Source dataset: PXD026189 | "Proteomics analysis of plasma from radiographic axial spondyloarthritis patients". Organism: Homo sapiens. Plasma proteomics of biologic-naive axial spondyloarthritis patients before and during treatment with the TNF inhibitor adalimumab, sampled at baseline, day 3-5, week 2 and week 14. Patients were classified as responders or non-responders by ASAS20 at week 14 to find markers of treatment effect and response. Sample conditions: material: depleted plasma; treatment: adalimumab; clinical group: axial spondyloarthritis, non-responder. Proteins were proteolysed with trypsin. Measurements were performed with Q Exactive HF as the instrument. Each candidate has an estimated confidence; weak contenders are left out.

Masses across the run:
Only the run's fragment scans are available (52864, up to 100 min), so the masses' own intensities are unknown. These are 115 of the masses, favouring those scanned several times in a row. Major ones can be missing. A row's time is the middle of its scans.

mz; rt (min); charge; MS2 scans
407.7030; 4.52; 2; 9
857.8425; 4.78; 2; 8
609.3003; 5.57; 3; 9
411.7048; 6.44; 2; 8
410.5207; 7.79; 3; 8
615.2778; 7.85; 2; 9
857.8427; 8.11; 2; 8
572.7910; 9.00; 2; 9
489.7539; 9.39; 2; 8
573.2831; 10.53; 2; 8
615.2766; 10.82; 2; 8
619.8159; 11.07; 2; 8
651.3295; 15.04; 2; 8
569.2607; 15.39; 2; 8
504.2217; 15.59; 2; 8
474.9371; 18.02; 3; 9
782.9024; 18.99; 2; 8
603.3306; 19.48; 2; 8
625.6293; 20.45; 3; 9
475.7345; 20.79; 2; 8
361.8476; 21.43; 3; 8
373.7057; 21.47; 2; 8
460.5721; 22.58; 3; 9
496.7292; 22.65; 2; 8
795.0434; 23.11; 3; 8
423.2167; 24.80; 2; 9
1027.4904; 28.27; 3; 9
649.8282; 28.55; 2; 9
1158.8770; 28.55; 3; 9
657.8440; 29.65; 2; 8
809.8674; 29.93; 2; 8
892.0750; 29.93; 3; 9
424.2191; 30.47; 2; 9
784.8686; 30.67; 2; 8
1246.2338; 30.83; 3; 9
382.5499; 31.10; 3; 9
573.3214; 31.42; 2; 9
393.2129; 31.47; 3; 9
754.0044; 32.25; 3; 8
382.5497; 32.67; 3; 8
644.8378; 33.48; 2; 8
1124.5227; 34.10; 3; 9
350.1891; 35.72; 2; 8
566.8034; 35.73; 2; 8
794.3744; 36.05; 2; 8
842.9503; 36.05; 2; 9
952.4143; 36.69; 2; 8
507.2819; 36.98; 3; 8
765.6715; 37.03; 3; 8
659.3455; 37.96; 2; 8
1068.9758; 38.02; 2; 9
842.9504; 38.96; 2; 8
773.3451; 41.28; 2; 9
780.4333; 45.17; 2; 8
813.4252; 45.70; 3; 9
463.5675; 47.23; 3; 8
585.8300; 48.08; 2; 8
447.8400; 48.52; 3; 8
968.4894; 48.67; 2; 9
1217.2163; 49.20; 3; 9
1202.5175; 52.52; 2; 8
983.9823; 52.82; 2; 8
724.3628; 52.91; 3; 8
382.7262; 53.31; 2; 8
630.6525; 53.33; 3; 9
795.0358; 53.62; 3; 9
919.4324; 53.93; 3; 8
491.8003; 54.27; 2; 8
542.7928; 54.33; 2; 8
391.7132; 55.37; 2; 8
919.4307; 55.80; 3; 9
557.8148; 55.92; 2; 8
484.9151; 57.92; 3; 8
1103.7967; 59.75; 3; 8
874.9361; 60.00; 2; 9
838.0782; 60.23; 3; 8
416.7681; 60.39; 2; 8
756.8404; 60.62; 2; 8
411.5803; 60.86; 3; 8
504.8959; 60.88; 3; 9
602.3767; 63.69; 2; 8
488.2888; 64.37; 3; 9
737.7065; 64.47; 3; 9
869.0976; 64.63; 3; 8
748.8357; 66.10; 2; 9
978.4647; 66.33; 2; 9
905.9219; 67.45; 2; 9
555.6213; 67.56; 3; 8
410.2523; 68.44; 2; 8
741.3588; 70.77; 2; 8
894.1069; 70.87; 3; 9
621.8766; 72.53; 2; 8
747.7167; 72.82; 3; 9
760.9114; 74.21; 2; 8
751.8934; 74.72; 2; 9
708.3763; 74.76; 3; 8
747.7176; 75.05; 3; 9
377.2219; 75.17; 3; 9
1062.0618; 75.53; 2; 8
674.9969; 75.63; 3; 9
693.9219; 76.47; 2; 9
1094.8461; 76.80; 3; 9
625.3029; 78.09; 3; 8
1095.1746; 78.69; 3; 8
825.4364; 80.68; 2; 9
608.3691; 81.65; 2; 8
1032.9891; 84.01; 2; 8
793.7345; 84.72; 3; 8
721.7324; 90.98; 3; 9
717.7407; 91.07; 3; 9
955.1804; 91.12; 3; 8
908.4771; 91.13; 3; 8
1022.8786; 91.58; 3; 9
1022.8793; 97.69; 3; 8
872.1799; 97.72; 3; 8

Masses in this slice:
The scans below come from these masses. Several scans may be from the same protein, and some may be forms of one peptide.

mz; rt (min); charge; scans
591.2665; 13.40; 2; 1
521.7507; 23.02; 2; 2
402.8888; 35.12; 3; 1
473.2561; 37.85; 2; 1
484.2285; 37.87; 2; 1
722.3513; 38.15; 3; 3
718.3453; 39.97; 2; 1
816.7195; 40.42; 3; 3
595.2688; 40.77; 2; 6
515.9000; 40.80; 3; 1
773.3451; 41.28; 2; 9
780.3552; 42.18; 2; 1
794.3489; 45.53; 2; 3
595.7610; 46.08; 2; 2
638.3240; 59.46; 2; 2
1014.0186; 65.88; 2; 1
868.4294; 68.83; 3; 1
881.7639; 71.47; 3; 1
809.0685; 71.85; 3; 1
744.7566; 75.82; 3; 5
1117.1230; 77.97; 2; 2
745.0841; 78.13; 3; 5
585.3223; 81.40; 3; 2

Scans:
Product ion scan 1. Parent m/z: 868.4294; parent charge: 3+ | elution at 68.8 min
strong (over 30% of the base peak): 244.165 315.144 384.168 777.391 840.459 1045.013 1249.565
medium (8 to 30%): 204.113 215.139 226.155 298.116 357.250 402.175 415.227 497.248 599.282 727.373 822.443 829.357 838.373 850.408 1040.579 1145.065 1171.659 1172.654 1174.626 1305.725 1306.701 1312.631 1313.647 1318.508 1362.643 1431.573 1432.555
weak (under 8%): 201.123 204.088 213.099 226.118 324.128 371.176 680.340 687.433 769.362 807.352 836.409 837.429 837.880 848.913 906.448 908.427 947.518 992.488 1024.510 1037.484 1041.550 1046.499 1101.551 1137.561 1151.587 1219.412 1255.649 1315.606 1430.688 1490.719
Proposed sequence: WQSIPLC(+57.02)VEKIPC(+57.02)SQPPQIEHG, 90%
Source protein: Complement factor H (CFH, P08603)
Ions assigned: [(213.099, "y2"), (298.116, "b2-NH3"), (315.144, "b2"), (324.128, "y3-H2O"), (371.176, "int PLC(+57.02)"), (384.168, "b3-H2O"), (402.175, "b3"), (497.248, "b4-H2O"), (599.282, "int PLC(+57.02)VE"), (680.340, "y6"), (777.391, "y7"), (992.488, "y9"), (1045.013, "y18^2"), (1101.551, "y19^2"), (1145.065, "y20^2"), (1249.565, "y11"), (1362.643, "y12"), (1490.719, "y13")]

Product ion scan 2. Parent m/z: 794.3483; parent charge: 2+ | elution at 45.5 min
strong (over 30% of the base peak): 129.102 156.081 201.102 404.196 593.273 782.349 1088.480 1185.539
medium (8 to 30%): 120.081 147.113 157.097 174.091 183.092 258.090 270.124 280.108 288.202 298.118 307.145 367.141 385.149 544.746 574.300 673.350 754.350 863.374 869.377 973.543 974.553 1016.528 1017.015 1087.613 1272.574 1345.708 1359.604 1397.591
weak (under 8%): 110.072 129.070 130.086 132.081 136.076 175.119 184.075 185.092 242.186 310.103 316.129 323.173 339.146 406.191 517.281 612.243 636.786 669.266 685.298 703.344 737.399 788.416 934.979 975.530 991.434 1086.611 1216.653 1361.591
Proposed sequence: (+42.01)-WSSPPQC(+57.02)EGLPC(+57.02)K, 90%
Source protein: Complement factor H (CFH, P08603)
Ions assigned: [(129.102, "y1-H2O"), (130.086, "y1-NH3"), (147.113, "y1"), (157.097, "int SP-CO"), (185.092, "int SP"), (201.102, "a1"), (258.090, "int PC(+57.02)"), (298.118, "b2-H2O"), (307.145, "y2"), (316.129, "b2"), (323.173, "int PPQ"), (385.149, "b3-H2O"), (404.196, "y3"), (517.281, "y4"), (544.746, "y9^2"), (574.300, "y5"), (593.273, "y10^2"), (612.243, "int PPQC(+57.02)E"), (636.786, "y11^2"), (669.266, "int PPQC(+57.02)EG"), (685.298, "int PQC(+57.02)EGL"), (703.344, "y6"), (863.374, "y7"), (991.434, "y8"), (1088.480, "y9"), (1185.539, "y10"), (1272.574, "y11"), (1359.604, "y12")]

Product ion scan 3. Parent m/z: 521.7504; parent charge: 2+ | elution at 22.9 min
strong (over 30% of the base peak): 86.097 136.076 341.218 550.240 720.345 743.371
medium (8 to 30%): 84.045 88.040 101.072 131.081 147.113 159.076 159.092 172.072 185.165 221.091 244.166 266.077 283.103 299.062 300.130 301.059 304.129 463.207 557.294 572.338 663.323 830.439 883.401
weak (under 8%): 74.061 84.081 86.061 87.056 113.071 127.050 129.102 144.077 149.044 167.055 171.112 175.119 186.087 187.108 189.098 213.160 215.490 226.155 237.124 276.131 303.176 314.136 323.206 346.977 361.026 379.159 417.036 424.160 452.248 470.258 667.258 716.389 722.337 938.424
Proposed sequence: NGQWSEPPK, 99%
Source protein: Complement factor H (CFH, P08603) (or a close relative)
Ions assigned: [(84.045, "imm E-H2O"), (84.081, "imm K-NH3"), (87.056, "a1"), (101.072, "imm Q"), (129.102, "y1-H2O"), (144.077, "a2"), (147.113, "y1"), (159.092, "imm W"), (172.072, "b2"), (226.155, "y2-H2O"), (244.166, "y2"), (283.103, "b3-NH3"), (300.130, "b3"), (314.136, "int SEP"), (323.206, "y3-H2O"), (341.218, "y3"), (452.248, "y4-H2O"), (470.258, "y4"), (557.294, "y5"), (743.371, "y6")]

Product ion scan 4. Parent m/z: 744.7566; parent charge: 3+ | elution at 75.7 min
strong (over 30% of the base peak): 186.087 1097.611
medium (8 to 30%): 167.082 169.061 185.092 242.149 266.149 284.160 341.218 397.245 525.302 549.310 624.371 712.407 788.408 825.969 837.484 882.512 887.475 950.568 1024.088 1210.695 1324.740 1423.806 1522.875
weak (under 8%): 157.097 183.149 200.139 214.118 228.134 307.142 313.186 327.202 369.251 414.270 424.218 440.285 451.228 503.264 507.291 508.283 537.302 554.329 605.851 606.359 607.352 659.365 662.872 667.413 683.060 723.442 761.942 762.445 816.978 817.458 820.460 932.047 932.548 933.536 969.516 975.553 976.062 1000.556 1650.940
Proposed sequence: GQPSVLQVVNLPIVERPVC(+57.02)K, 99%
Source protein: Prothrombin (F2, P00734)
Ions assigned: [(157.097, "int PS-CO"), (167.082, "int PS-H2O"), (169.061, "b2-NH3"), (185.092, "int PS"), (186.087, "b2"), (200.139, "int QV-CO"), (214.118, "int VN"), (228.134, "int QV"), (242.149, "int LQ"), (266.149, "int PSV-H2O"), (284.160, "int PSV"), (307.142, "y2"), (313.186, "int VVN"), (327.202, "int QVV"), (341.218, "int VLQ"), (397.245, "int PSVL"), (440.285, "int VLQV"), (451.228, "b5-H2O"), (503.264, "y4"), (525.302, "int PSVLQ"), (549.310, "y9^2"), (605.851, "y10^2"), (624.371, "int PSVLQV"), (659.365, "y5"), (662.872, "y11^2"), (683.060, "y18^3"), (712.407, "y12^2"), (761.942, "y13^2"), (762.445, "y13^2 iso1"), (788.408, "y6"), (817.458, "y14-NH3^2"), (825.969, "y14^2"), (882.512, "y15^2"), (887.475, "y7"), (932.047, "y16^2"), (932.548, "y16^2 iso1"), (1000.556, "y8"), (1024.088, "y18^2"), (1097.611, "y9"), (1210.695, "y10"), (1324.740, "y11"), (1423.806, "y12"), (1522.875, "y13"), (1650.940, "y14")]

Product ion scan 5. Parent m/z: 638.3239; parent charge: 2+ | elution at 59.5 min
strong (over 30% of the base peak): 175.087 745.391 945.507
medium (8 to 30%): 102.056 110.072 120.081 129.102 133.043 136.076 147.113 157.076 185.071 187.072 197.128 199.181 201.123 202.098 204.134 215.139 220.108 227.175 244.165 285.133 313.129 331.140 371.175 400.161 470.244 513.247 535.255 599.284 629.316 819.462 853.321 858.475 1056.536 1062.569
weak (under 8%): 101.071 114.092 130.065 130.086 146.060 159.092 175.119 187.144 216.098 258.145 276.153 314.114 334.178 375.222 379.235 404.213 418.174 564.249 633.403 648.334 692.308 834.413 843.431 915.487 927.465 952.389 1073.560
Proposed sequence: W(+15.99)QSIPLC(+57.02)VEK, 90%
Source protein: Complement factor H (CFH, P08603)
Ions assigned: [(101.071, "imm Q"), (102.056, "imm E"), (129.102, "y1-H2O"), (130.086, "y1-NH3"), (133.043, "imm C(cam)"), (147.113, "y1"), (159.092, "imm W"), (175.087, "a1"), (201.123, "int SI"), (216.098, "int QS"), (258.145, "y2-H2O"), (276.153, "y2"), (313.129, "b2-H2O"), (314.114, "b2-NH3"), (331.140, "b2"), (371.175, "int PLC(+57.02)"), (375.222, "y3"), (400.161, "b3-H2O"), (418.174, "b3"), (470.244, "int PLC(+57.02)V"), (513.247, "b4-H2O"), (535.255, "y4"), (599.284, "int PLC(+57.02)VE"), (629.316, "prec-H2O^2"), (648.334, "y5"), (745.391, "y6"), (858.475, "y7"), (945.507, "y8"), (1056.536, "y9-NH3"), (1073.560, "y9")]

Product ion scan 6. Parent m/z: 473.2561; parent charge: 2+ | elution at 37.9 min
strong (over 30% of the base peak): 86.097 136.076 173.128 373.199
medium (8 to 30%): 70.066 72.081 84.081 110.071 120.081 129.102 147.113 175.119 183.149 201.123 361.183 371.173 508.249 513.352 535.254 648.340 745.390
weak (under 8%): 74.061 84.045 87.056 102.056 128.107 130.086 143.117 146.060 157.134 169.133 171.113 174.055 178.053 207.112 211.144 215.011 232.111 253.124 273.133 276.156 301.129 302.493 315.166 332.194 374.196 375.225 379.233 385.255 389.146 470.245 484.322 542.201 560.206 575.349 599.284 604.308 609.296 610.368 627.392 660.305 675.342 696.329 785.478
Against scan 5, this peptide measures about 330.14 Da lighter. Shared peaks include that scan's y1, y2, y3, y4, y5 and y6.
Proposed sequence: SIPLC(+57.02)VEK, 99%
Source protein: Complement factor H (CFH, P08603)
Ions assigned: [(70.066, "imm P"), (72.081, "imm V"), (84.045, "imm E-H2O"), (84.081, "imm K-NH3"), (86.097, "imm L/I"), (102.056, "imm E"), (129.102, "y1-H2O"), (130.086, "y1-NH3"), (147.113, "y1"), (173.128, "a2"), (183.149, "int IP-CO"), (201.123, "b2"), (211.144, "int IP"), (276.156, "y2"), (371.173, "int PLC(+57.02)"), (373.199, "y6^2"), (375.225, "y3"), (470.245, "int PLC(+57.02)V"), (535.254, "y4"), (599.284, "int PLC(+57.02)VE"), (648.340, "y5"), (745.390, "y6")]

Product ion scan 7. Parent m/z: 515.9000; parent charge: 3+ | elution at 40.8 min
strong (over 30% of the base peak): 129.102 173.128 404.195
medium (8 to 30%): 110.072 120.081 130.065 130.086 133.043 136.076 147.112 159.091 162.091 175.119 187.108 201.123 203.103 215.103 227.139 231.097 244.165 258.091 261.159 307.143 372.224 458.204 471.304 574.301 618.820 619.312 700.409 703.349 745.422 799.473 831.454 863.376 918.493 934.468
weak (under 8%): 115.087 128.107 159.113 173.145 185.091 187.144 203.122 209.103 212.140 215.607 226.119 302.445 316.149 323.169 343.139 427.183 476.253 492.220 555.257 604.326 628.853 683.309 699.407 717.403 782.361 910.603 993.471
Relative to scan 2, this peptide measures about 42.00 Da lighter. Recurring here: that scan's y1, y2, y3, y5, y6 and y7.
Proposed sequence: WSSPPQC(+57.02)EGLPC(+57.02)K, 99%
Source protein: Complement factor H (CFH, P08603)
Ions assigned: [(129.102, "y1-H2O"), (130.086, "y1-NH3"), (133.043, "imm C(cam)"), (147.112, "y1"), (159.091, "imm W"), (307.143, "y2"), (323.169, "int PPQ"), (343.139, "b3-H2O"), (404.195, "y3"), (458.204, "b4"), (555.257, "b5"), (574.301, "y5"), (683.309, "b6"), (703.349, "y6"), (863.376, "y7")]

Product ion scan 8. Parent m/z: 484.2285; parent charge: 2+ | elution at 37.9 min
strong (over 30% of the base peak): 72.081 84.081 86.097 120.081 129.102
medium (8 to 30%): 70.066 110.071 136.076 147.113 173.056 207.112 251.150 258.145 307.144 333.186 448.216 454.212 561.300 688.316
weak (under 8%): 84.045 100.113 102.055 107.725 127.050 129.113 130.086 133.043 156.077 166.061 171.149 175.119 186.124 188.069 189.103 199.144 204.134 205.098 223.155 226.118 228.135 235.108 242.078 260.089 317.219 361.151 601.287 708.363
Proposed sequence: GDSFLDGTR, 99%
Source protein: A disintegrin and metalloproteinase with thrombospondin motifs 13 (ADAMTS13, Q76LX8)
Ions assigned: [(86.097, "imm L/I"), (120.081, "imm F"), (129.113, "imm R"), (173.056, "b2"), (175.119, "y1"), (242.078, "b3-H2O"), (260.089, "b3"), (333.186, "y3"), (448.216, "y4"), (561.300, "y5"), (708.363, "y6")]

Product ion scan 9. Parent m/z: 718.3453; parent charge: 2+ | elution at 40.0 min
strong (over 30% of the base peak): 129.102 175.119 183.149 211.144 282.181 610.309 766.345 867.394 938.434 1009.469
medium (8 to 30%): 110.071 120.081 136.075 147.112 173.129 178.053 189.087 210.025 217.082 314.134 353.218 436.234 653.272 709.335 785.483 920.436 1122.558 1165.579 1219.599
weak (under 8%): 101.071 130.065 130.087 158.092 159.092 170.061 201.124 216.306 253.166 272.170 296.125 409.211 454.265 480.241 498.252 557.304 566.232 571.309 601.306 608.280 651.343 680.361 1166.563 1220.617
Proposed sequence: SEPLAATGTGDFNR, 99%
Source protein: Thrombospondin-4 (THBS4, P35443)
Ions assigned: [(120.081, "imm F"), (158.092, "y1-NH3"), (175.119, "y1"), (183.149, "int PL-CO"), (189.087, "a2"), (211.144, "int PL"), (217.082, "b2"), (282.181, "int PLA"), (296.125, "b3-H2O"), (314.134, "b3"), (353.218, "int PLAA"), (409.211, "b4-H2O"), (436.234, "y3"), (454.265, "int PLAAT"), (480.241, "b5-H2O"), (498.252, "b5"), (601.306, "y12-H2O^2"), (608.280, "y5"), (610.309, "y12^2"), (709.335, "y6"), (766.345, "y7"), (867.394, "y8"), (920.436, "y9-H2O"), (938.434, "y9"), (1009.469, "y10"), (1122.558, "y11"), (1219.599, "y12")]

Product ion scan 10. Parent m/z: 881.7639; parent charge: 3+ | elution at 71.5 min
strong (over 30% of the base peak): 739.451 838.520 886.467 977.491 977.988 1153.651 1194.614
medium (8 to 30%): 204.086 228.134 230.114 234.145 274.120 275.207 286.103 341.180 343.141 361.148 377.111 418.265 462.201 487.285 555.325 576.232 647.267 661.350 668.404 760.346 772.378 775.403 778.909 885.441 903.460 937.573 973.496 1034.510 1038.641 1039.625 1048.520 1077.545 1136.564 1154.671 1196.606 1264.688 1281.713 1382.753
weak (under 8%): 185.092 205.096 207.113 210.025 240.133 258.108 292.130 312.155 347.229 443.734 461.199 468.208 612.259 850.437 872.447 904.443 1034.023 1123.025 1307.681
Proposed sequence: TDC(+57.02)LSLPSFEN(+0.98)AIPMGEKKDVYK, 80%
Source protein: Complement factor H (CFH, P08603), if the peptide is right
Ions assigned: [(377.111, "b3"), (885.441, "y15^2"), (977.491, "y17^2"), (977.988, "y17^2 iso1"), (1034.023, "y18^2"), (1077.545, "y19^2"), (1194.614, "y10")]

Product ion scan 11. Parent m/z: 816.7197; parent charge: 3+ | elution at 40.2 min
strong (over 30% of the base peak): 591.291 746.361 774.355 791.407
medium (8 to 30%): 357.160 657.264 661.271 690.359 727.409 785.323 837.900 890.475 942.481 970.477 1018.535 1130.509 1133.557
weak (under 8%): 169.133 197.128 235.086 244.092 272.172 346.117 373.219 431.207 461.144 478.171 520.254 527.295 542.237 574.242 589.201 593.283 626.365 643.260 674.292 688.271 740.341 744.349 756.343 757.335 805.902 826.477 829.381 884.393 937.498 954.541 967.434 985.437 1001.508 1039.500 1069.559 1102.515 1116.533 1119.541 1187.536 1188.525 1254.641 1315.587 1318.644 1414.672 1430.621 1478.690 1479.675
Proposed sequence: RQEC(+57.02)SIPVC(+57.02)GQDQVTVAM(+15.99)TPR, 99%
Source protein: Prothrombin (F2, P00734)
Ions assigned: [(169.133, "int PV-CO"), (197.128, "int PV"), (244.092, "int QD"), (272.172, "y2"), (346.117, "int C(+57.02)GQ"), (357.160, "int PVC(+57.02)"), (373.219, "y3"), (461.144, "int C(+57.02)GQD"), (520.254, "y4"), (527.295, "y5-CH4SO"), (542.237, "int PVC(+57.02)GQ"), (574.242, "b4"), (591.291, "y5"), (626.365, "y6-CH4SO"), (643.260, "b5-H2O"), (657.264, "int PVC(+57.02)GQD"), (661.271, "b5"), (690.359, "y6"), (727.409, "y7-CH4SO"), (746.361, "a6"), (756.343, "b6-H2O"), (757.335, "b6-NH3"), (774.355, "b6"), (791.407, "y7"), (805.902, "y15-CH4SO^2"), (826.477, "y8-CH4SO"), (829.381, "b14^2"), (837.900, "y15^2"), (890.475, "y8"), (942.481, "a8"), (954.541, "y9-CH4SO"), (970.477, "b8"), (1001.508, "y9-NH3"), (1018.535, "y9"), (1069.559, "y10-CH4SO"), (1102.515, "a9"), (1116.533, "y10-NH3"), (1130.509, "b9"), (1133.557, "y10"), (1187.536, "b10"), (1254.641, "y12-CH4SO"), (1315.587, "b11"), (1318.644, "y12"), (1414.672, "y13-CH4SO"), (1430.621, "b12")]

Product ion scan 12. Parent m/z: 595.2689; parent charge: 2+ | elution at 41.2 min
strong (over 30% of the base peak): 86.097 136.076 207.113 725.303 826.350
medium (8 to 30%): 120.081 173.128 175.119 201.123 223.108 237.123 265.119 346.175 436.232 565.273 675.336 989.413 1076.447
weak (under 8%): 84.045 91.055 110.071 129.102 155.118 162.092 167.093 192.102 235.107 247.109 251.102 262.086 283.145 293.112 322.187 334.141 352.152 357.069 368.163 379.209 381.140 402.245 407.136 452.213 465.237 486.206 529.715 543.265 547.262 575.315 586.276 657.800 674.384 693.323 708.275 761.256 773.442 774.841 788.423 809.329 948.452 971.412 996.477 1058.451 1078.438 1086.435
Proposed sequence: LSYTC(+57.02)EGGFR, 99%
Source protein: Complement factor H (CFH, P08603)
Ions assigned: [(84.045, "imm E-H2O"), (86.097, "imm L/I"), (120.081, "imm F"), (136.076, "imm Y"), (173.128, "a2"), (175.119, "y1"), (201.123, "b2"), (223.108, "int SY-CO"), (237.123, "int YT-CO"), (247.109, "int YT-H2O"), (251.102, "int SY"), (262.086, "int TC(+57.02)"), (265.119, "int YT"), (322.187, "y2"), (334.141, "int SYT-H2O"), (346.175, "b3-H2O"), (352.152, "int SYT"), (379.209, "y3"), (436.232, "y4"), (465.237, "b4"), (486.206, "y8-H2O^2"), (547.262, "y5-H2O"), (565.273, "y5"), (708.275, "y6-NH3"), (725.303, "y6"), (809.329, "y7-NH3"), (826.350, "y7"), (971.412, "y8-H2O"), (989.413, "y8"), (1076.447, "y9")]

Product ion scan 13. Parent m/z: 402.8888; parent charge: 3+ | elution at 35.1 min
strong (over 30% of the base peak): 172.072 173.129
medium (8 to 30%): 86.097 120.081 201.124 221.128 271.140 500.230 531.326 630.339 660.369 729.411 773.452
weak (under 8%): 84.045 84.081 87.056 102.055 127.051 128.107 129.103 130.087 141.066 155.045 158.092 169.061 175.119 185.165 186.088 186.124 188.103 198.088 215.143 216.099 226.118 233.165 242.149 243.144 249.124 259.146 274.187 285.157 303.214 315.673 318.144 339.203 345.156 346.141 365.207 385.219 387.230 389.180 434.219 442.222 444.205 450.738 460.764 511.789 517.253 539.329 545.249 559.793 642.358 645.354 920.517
Proposed sequence: ANTFLEEVRK, 99%
Source protein: Prothrombin (F2, P00734)
Ions assigned: [(84.045, "imm E-H2O"), (84.081, "imm K-NH3"), (86.097, "imm L/I"), (87.056, "imm N"), (102.055, "imm E"), (120.081, "imm F"), (129.103, "y1-H2O"), (130.087, "y1-NH3"), (158.092, "a2"), (169.061, "b2-NH3"), (186.088, "b2"), (303.214, "y2"), (385.219, "int EVR"), (387.230, "y6^2"), (460.764, "y7^2"), (531.326, "y4"), (559.793, "y9-NH3^2"), (642.358, "y5-H2O"), (660.369, "y5"), (773.452, "y6"), (920.517, "y7")]

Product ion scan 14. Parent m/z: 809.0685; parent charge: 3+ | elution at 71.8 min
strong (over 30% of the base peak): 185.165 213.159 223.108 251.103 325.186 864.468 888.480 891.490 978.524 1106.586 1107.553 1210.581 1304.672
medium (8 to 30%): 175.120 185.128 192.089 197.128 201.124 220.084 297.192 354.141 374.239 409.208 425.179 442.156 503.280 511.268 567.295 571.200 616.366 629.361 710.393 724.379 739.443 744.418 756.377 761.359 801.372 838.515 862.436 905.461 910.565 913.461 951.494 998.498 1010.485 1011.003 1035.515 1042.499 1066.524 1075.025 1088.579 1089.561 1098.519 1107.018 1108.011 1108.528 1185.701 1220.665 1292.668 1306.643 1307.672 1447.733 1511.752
Proposed sequence: IVEGSDAEIGM(+15.99)SPWQVM(+15.99)LFRK, 90%
Source protein: Prothrombin (F2, P00734)
Ions assigned: [(185.165, "a2"), (213.159, "b2"), (511.268, "int PWQV"), (710.393, "y5"), (724.379, "y12-CH4SO^2"), (756.377, "y12^2"), (801.372, "b8"), (1042.499, "y18^2"), (1075.025, "y19-CH4SO^2"), (1098.519, "y19-NH3^2"), (1106.586, "y8-NH3"), (1107.018, "y19^2"), (1220.665, "y9"), (1307.672, "y10"), (1511.752, "y12")]

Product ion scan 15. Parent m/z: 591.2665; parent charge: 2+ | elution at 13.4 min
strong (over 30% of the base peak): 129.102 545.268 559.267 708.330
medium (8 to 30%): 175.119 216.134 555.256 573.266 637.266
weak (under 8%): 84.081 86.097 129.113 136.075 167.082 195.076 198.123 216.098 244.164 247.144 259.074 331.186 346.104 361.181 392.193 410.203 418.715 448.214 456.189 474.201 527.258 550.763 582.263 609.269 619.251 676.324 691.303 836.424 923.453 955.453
Proposed sequence: (-17.03)-QM(+15.99)SKYPSGER, 99%
Source protein: Complement factor H (CFH, P08603) (or a close relative)
Ions assigned: [(84.081, "imm K-NH3"), (129.113, "imm R"), (136.075, "imm Y"), (175.119, "y1"), (195.076, "b2-CH4SO"), (198.123, "int SK-H2O"), (216.134, "int SK"), (259.074, "b2"), (346.104, "b3"), (361.181, "y3"), (410.203, "y7-NH3^2"), (418.715, "y7^2"), (448.214, "y4"), (456.189, "b4-H2O"), (474.201, "b4"), (527.258, "y5-H2O"), (545.268, "y5"), (559.267, "prec-CH4SO^2"), (573.266, "b5-CH4SO"), (582.263, "prec-H2O^2"), (609.269, "a5"), (619.251, "b5-H2O"), (637.266, "b5"), (691.303, "y6-NH3"), (708.330, "y6"), (836.424, "y7"), (923.453, "y8")]

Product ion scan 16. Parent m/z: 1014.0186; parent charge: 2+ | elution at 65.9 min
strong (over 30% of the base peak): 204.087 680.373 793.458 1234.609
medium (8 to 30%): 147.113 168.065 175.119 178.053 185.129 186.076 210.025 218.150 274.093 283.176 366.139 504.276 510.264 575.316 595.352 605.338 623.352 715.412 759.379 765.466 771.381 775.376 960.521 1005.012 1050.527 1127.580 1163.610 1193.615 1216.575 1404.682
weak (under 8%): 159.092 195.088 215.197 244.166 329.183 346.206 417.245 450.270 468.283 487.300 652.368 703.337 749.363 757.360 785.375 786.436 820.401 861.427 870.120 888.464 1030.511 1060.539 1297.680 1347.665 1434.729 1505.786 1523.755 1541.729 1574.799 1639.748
Proposed sequence: LAVTTHGLPC(+57.02)LAW(+31.99)ASAQAK, 85%
Source protein: Prothrombin (F2, P00734)
Ions assigned: [(147.113, "y1"), (159.092, "imm W"), (185.129, "b2"), (195.088, "int HG"), (218.150, "y2"), (329.183, "y3-NH3"), (346.206, "y3"), (417.245, "y4"), (468.283, "b5-H2O"), (504.276, "y5"), (575.316, "y6"), (595.352, "a6"), (605.338, "b6-H2O"), (623.352, "b6"), (680.373, "b7"), (765.466, "a8"), (771.381, "y14^2"), (775.376, "y7-H2O"), (793.458, "b8"), (1005.012, "prec-H2O^2"), (1050.527, "b10"), (1163.610, "b11"), (1216.575, "y11-H2O"), (1234.609, "y11"), (1347.665, "y12"), (1404.682, "y13"), (1434.729, "b13-H2O"), (1505.786, "b14-H2O"), (1523.755, "b14"), (1541.729, "y14")]

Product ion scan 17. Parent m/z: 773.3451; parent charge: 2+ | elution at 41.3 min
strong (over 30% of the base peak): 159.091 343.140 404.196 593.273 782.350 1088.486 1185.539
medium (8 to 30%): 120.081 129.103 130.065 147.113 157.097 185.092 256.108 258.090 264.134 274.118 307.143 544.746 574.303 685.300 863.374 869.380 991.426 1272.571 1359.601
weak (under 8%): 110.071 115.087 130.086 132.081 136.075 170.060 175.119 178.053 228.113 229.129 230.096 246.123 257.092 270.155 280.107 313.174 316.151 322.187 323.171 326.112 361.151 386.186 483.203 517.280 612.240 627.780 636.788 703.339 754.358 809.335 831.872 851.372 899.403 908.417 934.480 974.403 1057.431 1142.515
Same neutral mass as scan 7, in a different charge state and at about the same time. The peaks in common include scan 7's y1, y2, y3, y5, y6 and y7.
Proposed sequence: WSSPPQC(+57.02)EGLPC(+57.02)K, 99%
Source protein: Complement factor H (CFH, P08603)
Ions assigned: [(129.103, "y1-H2O"), (130.086, "y1-NH3"), (147.113, "y1"), (157.097, "int SP-CO"), (159.091, "imm W"), (185.092, "int SP"), (230.096, "int PC(+57.02)-CO"), (246.123, "a2"), (256.108, "b2-H2O"), (258.090, "int PC(+57.02)"), (274.118, "b2"), (307.143, "y2"), (323.171, "int PPQ"), (343.140, "b3-H2O"), (361.151, "b3"), (386.186, "y3-H2O"), (404.196, "y3"), (483.203, "int PPQC(+57.02)"), (517.280, "y4"), (544.746, "y9^2"), (574.303, "y5"), (593.273, "y10^2"), (612.240, "int PPQC(+57.02)E"), (627.780, "y11-H2O^2"), (636.788, "y11^2"), (685.300, "int PQC(+57.02)EGL"), (703.339, "y6"), (863.374, "y7"), (974.403, "y8-NH3"), (991.426, "y8"), (1088.486, "y9"), (1185.539, "y10"), (1272.571, "y11"), (1359.601, "y12")]

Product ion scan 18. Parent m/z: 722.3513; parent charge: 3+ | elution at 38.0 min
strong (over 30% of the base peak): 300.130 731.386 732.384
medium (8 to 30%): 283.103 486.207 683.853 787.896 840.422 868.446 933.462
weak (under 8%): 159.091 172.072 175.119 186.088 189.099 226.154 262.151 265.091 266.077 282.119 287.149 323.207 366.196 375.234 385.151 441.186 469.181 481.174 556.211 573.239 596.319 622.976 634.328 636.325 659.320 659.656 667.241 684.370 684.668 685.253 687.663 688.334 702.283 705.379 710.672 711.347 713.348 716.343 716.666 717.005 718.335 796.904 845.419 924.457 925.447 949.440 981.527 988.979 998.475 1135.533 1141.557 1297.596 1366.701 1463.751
Against scan 3, the neutral mass is about 1122.55 Da heavier. Shared peaks include that scan's b2 and b3. Shifted by that mass: that scan's y2 to 1366.701 (y11 here), y3 to 1463.751 (y12 here).
Proposed sequence: NGQWSEPPKC(+57.02)LHPC(+57.02)VISR, 99%
Source protein: Complement factor H (CFH, P08603) (or a close relative)
Ions assigned: [(159.091, "imm W"), (172.072, "b2"), (175.119, "y1"), (186.088, "int GQ"), (226.154, "int PK"), (262.151, "y2"), (282.119, "b3-H2O"), (283.103, "b3-NH3"), (300.130, "b3"), (323.207, "int PPK"), (366.196, "y6^2"), (375.234, "y3"), (469.181, "b4-NH3"), (486.207, "b4"), (556.211, "b5-NH3"), (573.239, "b5"), (596.319, "int PPKC(+57.02)L"), (634.328, "y5"), (636.325, "int PKC(+57.02)LH"), (683.853, "y11^2"), (685.253, "b6-NH3"), (702.283, "b6"), (716.343, "prec-H2O^3"), (716.666, "prec-NH3^3"), (717.005, "prec-NH3^3 iso1"), (731.386, "y6"), (732.384, "y12^2"), (787.896, "y13-H2O^2"), (796.904, "y13^2"), (840.422, "y14^2"), (868.446, "y7"), (924.457, "y15-H2O^2"), (933.462, "y15^2"), (981.527, "y8"), (988.979, "y16-NH3^2"), (1141.557, "y9"), (1297.596, "b11"), (1366.701, "y11"), (1463.751, "y12")]

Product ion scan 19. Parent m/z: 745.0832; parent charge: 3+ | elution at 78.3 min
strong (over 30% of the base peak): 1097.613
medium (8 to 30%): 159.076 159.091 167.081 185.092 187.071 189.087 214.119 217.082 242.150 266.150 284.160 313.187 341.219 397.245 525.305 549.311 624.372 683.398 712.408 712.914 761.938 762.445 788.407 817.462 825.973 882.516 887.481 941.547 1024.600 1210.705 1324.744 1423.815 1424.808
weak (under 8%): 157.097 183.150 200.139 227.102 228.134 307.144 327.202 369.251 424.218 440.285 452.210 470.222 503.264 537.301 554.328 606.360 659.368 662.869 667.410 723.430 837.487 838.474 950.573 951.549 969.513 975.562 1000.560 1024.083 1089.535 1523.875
Against scan 4, this peptide measures about 0.98 Da heavier. The peaks in common include scan 4's y11, y11^2, y12, y12^2, y13^2, y14^2, y15^2 and y18^2. Shifted by that mass: that scan's b2 to 187.071.
Proposed sequence: GQ(+0.98)PSVLQVVNLPIVERPVC(+57.02)K, 98%
Source protein: Prothrombin (F2, P00734)
Ions assigned: [(157.097, "int PS-CO"), (159.076, "a2"), (167.081, "int PS-H2O"), (185.092, "int PS"), (187.071, "b2"), (200.139, "int QV-CO"), (214.119, "int VN"), (227.102, "int Q(+0.98)P"), (228.134, "int QV"), (242.150, "int LQ"), (266.150, "int PSV-H2O"), (284.160, "int PSV"), (307.144, "y2"), (313.187, "int VVN"), (327.202, "int QVV"), (341.219, "int VLQ"), (397.245, "int PSVL"), (440.285, "int VLQV"), (452.210, "b5-H2O"), (470.222, "b5"), (503.264, "y4"), (525.305, "int PSVLQ"), (549.311, "y9^2"), (624.372, "int PSVLQV"), (659.368, "y5"), (662.869, "y11^2"), (712.408, "y12^2"), (712.914, "y12^2 iso1"), (761.938, "y13^2"), (762.445, "y13^2 iso1"), (788.407, "y6"), (817.462, "y14-NH3^2"), (825.973, "y14^2"), (882.516, "y15^2"), (887.481, "y7"), (975.562, "y17^2"), (1000.560, "y8"), (1024.083, "y18^2"), (1097.613, "y9"), (1210.705, "y10"), (1324.744, "y11"), (1423.815, "y12"), (1424.808, "y12 iso1")]

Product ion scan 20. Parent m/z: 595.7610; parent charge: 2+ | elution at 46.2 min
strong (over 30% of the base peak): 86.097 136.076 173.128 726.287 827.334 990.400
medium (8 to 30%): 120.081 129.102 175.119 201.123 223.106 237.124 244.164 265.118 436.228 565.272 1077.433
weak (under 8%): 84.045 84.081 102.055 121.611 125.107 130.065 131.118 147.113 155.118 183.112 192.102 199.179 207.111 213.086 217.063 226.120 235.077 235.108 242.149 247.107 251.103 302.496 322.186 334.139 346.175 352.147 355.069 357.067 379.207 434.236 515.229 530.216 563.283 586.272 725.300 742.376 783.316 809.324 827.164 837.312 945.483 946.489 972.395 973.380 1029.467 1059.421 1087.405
Proposed sequence: not identified

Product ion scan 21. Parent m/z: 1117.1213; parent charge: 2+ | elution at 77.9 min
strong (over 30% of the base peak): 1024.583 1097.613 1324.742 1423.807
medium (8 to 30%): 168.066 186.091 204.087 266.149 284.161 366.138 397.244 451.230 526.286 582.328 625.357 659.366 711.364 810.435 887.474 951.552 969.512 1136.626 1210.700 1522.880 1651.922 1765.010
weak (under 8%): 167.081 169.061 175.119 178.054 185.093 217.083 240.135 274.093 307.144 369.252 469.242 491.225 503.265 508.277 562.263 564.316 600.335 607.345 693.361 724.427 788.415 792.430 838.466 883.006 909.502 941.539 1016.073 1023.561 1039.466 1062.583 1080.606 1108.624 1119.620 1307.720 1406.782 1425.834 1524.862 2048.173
Same neutral mass as scan 19, at another charge and at about the same time. A modification may sit on another residue here, which would move the fragments between the two sites. The peaks in common include that scan's y4, y5, y6, y7, y9, y10, y11 and y12.
Proposed sequence: GQPSVLQ(+0.98)VVNLPIVERPVC(+57.02)K, 99%
Source protein: Prothrombin (F2, P00734)
Ions assigned: [(167.081, "int PS-H2O"), (169.061, "b2-NH3"), (185.093, "int PS"), (186.091, "b2"), (266.149, "int PSV-H2O"), (284.161, "int PSV"), (307.144, "y2"), (397.244, "int PSVL"), (451.230, "b5-H2O"), (469.242, "b5"), (503.265, "y4"), (526.286, "int PSVLQ(+0.98)"), (564.316, "b6-H2O"), (582.328, "b6"), (625.357, "int PSVLQ(+0.98)V"), (659.366, "y5"), (693.361, "b7-H2O"), (711.364, "b7"), (788.415, "y6"), (792.430, "b8-H2O"), (810.435, "b8"), (883.006, "y15^2"), (887.474, "y7"), (909.502, "b9"), (1016.073, "y18-NH3^2"), (1023.561, "b10"), (1024.583, "y18^2"), (1097.613, "y9"), (1108.624, "prec-NH3^2"), (1119.620, "b11-NH3"), (1136.626, "b11"), (1210.700, "y10"), (1307.720, "y11-NH3"), (1324.742, "y11"), (1406.782, "y12-NH3"), (1423.807, "y12"), (1522.880, "y13"), (1651.922, "y14"), (1765.010, "y15"), (2048.173, "y18")]

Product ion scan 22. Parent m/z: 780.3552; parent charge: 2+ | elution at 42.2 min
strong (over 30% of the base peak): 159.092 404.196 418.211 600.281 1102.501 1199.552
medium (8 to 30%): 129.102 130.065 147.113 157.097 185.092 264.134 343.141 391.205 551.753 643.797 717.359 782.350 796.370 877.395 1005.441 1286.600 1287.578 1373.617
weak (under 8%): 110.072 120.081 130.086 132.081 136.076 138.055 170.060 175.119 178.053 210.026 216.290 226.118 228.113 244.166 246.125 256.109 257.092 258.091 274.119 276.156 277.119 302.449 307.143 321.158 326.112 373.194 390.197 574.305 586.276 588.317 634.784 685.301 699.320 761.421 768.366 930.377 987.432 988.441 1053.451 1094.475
Relative to scan 7, this peptide measures about 14.02 Da heavier. Shared peaks include scan 7's y1, y2, y3 and y5. Shifted by that mass: scan 7's y6 to 717.359, y7 to 877.395.
Proposed sequence: WSSPPQC(+57.02)E(+14.02)GLPC(+57.02)K, 80%
Source protein: Complement factor H (CFH, P08603), if the peptide is right
Ions assigned: [(129.102, "y1-H2O"), (130.086, "y1-NH3"), (147.113, "y1"), (157.097, "int SP-CO"), (159.092, "imm W"), (185.092, "int SP"), (226.118, "int PQ"), (246.125, "a2"), (256.109, "b2-H2O"), (258.091, "int PC(+57.02)"), (274.119, "b2"), (307.143, "y2"), (343.141, "b3-H2O"), (404.196, "y3"), (551.753, "y9^2"), (574.305, "y5"), (600.281, "y10^2"), (643.797, "y11^2"), (717.359, "y6"), (877.395, "y7"), (987.432, "y8-H2O"), (988.441, "y8-H2O iso1"), (1005.441, "y8"), (1102.501, "y9"), (1199.552, "y10"), (1373.617, "y12")]

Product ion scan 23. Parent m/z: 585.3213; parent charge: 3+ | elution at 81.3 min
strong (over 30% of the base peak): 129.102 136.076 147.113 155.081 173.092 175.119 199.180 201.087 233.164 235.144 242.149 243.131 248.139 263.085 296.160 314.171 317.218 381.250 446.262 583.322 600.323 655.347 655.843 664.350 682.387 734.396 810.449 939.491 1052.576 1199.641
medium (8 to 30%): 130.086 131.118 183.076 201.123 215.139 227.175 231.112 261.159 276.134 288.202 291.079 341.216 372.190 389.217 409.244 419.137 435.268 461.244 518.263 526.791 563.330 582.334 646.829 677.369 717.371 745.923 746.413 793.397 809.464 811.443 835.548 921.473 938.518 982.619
Proposed sequence: EALIQFLEQVHQ(+0.98)GIK, 99%
Source protein: Carboxypeptidase N catalytic chain (CPN1, P15169)
Ions assigned: [(129.102, "y1-H2O"), (130.086, "y1-NH3"), (147.113, "y1"), (173.092, "a2"), (183.076, "b2-H2O"), (199.180, "int LI-CO"), (201.087, "b2"), (227.175, "int LI"), (233.164, "int FL-CO"), (242.149, "int IQ"), (248.139, "int QF-CO"), (261.159, "int FL"), (276.134, "int QF"), (296.160, "b3-H2O"), (314.171, "b3"), (317.218, "y3"), (389.217, "int IQF"), (409.244, "b4-H2O"), (446.262, "y4"), (461.244, "y8-H2O^2"), (518.263, "int QFLE"), (526.791, "y9^2"), (583.322, "y5"), (600.323, "y10^2"), (655.347, "y11-H2O^2"), (655.843, "y11-NH3^2"), (664.350, "y11^2"), (682.387, "y6"), (810.449, "y7"), (921.473, "y8-H2O"), (939.491, "y8"), (1052.576, "y9"), (1199.641, "y10")]

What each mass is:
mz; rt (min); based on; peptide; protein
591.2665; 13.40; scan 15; (-17.03)-QM(+15.99)SKYPSGER; CFH (or a close relative)
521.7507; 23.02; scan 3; NGQWSEPPK; CFH (or a close relative)
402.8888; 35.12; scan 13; ANTFLEEVRK; F2
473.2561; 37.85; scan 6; SIPLC(+57.02)VEK; CFH
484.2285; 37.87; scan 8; GDSFLDGTR; ADAMTS13
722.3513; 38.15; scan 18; NGQWSEPPKC(+57.02)LHPC(+57.02)VISR; CFH (or a close relative)
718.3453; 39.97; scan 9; SEPLAATGTGDFNR; THBS4
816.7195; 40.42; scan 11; RQEC(+57.02)SIPVC(+57.02)GQDQVTVAM(+15.99)TPR; F2
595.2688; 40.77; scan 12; LSYTC(+57.02)EGGFR; CFH
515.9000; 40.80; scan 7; WSSPPQC(+57.02)EGLPC(+57.02)K; CFH
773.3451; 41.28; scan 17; WSSPPQC(+57.02)EGLPC(+57.02)K; CFH
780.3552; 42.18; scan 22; WSSPPQC(+57.02)E(+14.02)GLPC(+57.02)K (uncertain); CFH, if the peptide is right
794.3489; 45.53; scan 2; (+42.01)-WSSPPQC(+57.02)EGLPC(+57.02)K; CFH
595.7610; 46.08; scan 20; unknown; -
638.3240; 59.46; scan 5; W(+15.99)QSIPLC(+57.02)VEK; CFH
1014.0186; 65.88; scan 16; LAVTTHGLPC(+57.02)LAW(+31.99)ASAQAK; F2
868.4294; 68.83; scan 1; WQSIPLC(+57.02)VEKIPC(+57.02)SQPPQIEHG; CFH
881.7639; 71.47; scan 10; TDC(+57.02)LSLPSFEN(+0.98)AIPMGEKKDVYK (uncertain); CFH, if the peptide is right
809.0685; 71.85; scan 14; IVEGSDAEIGM(+15.99)SPWQVM(+15.99)LFRK; F2
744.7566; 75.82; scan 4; GQPSVLQVVNLPIVERPVC(+57.02)K; F2
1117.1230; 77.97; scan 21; GQPSVLQ(+0.98)VVNLPIVERPVC(+57.02)K; F2
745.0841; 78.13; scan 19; GQ(+0.98)PSVLQVVNLPIVERPVC(+57.02)K; F2
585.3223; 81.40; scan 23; EALIQFLEQVHQ(+0.98)GIK; CPN1

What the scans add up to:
- Scans 1, 2, 3, 5, 6, 7, 12, 15, 17 and 18: 8 peptides of Complement factor H (CFH, P08603). These scans cover residues 858-879, 897-906, 920-932, 1063-1072 and 1154-1171 of its 1231 residues. 3 of the peptides could also come from a close relative. Scans 10 and 22 may belong here too.
- Scans 4, 11, 13, 14, 16, 19 and 21: 5 peptides of Prothrombin (F2, P00734). These scans cover residues 44-53, 178-198, 225-243, 364-384 and 518-537 of its 622 residues.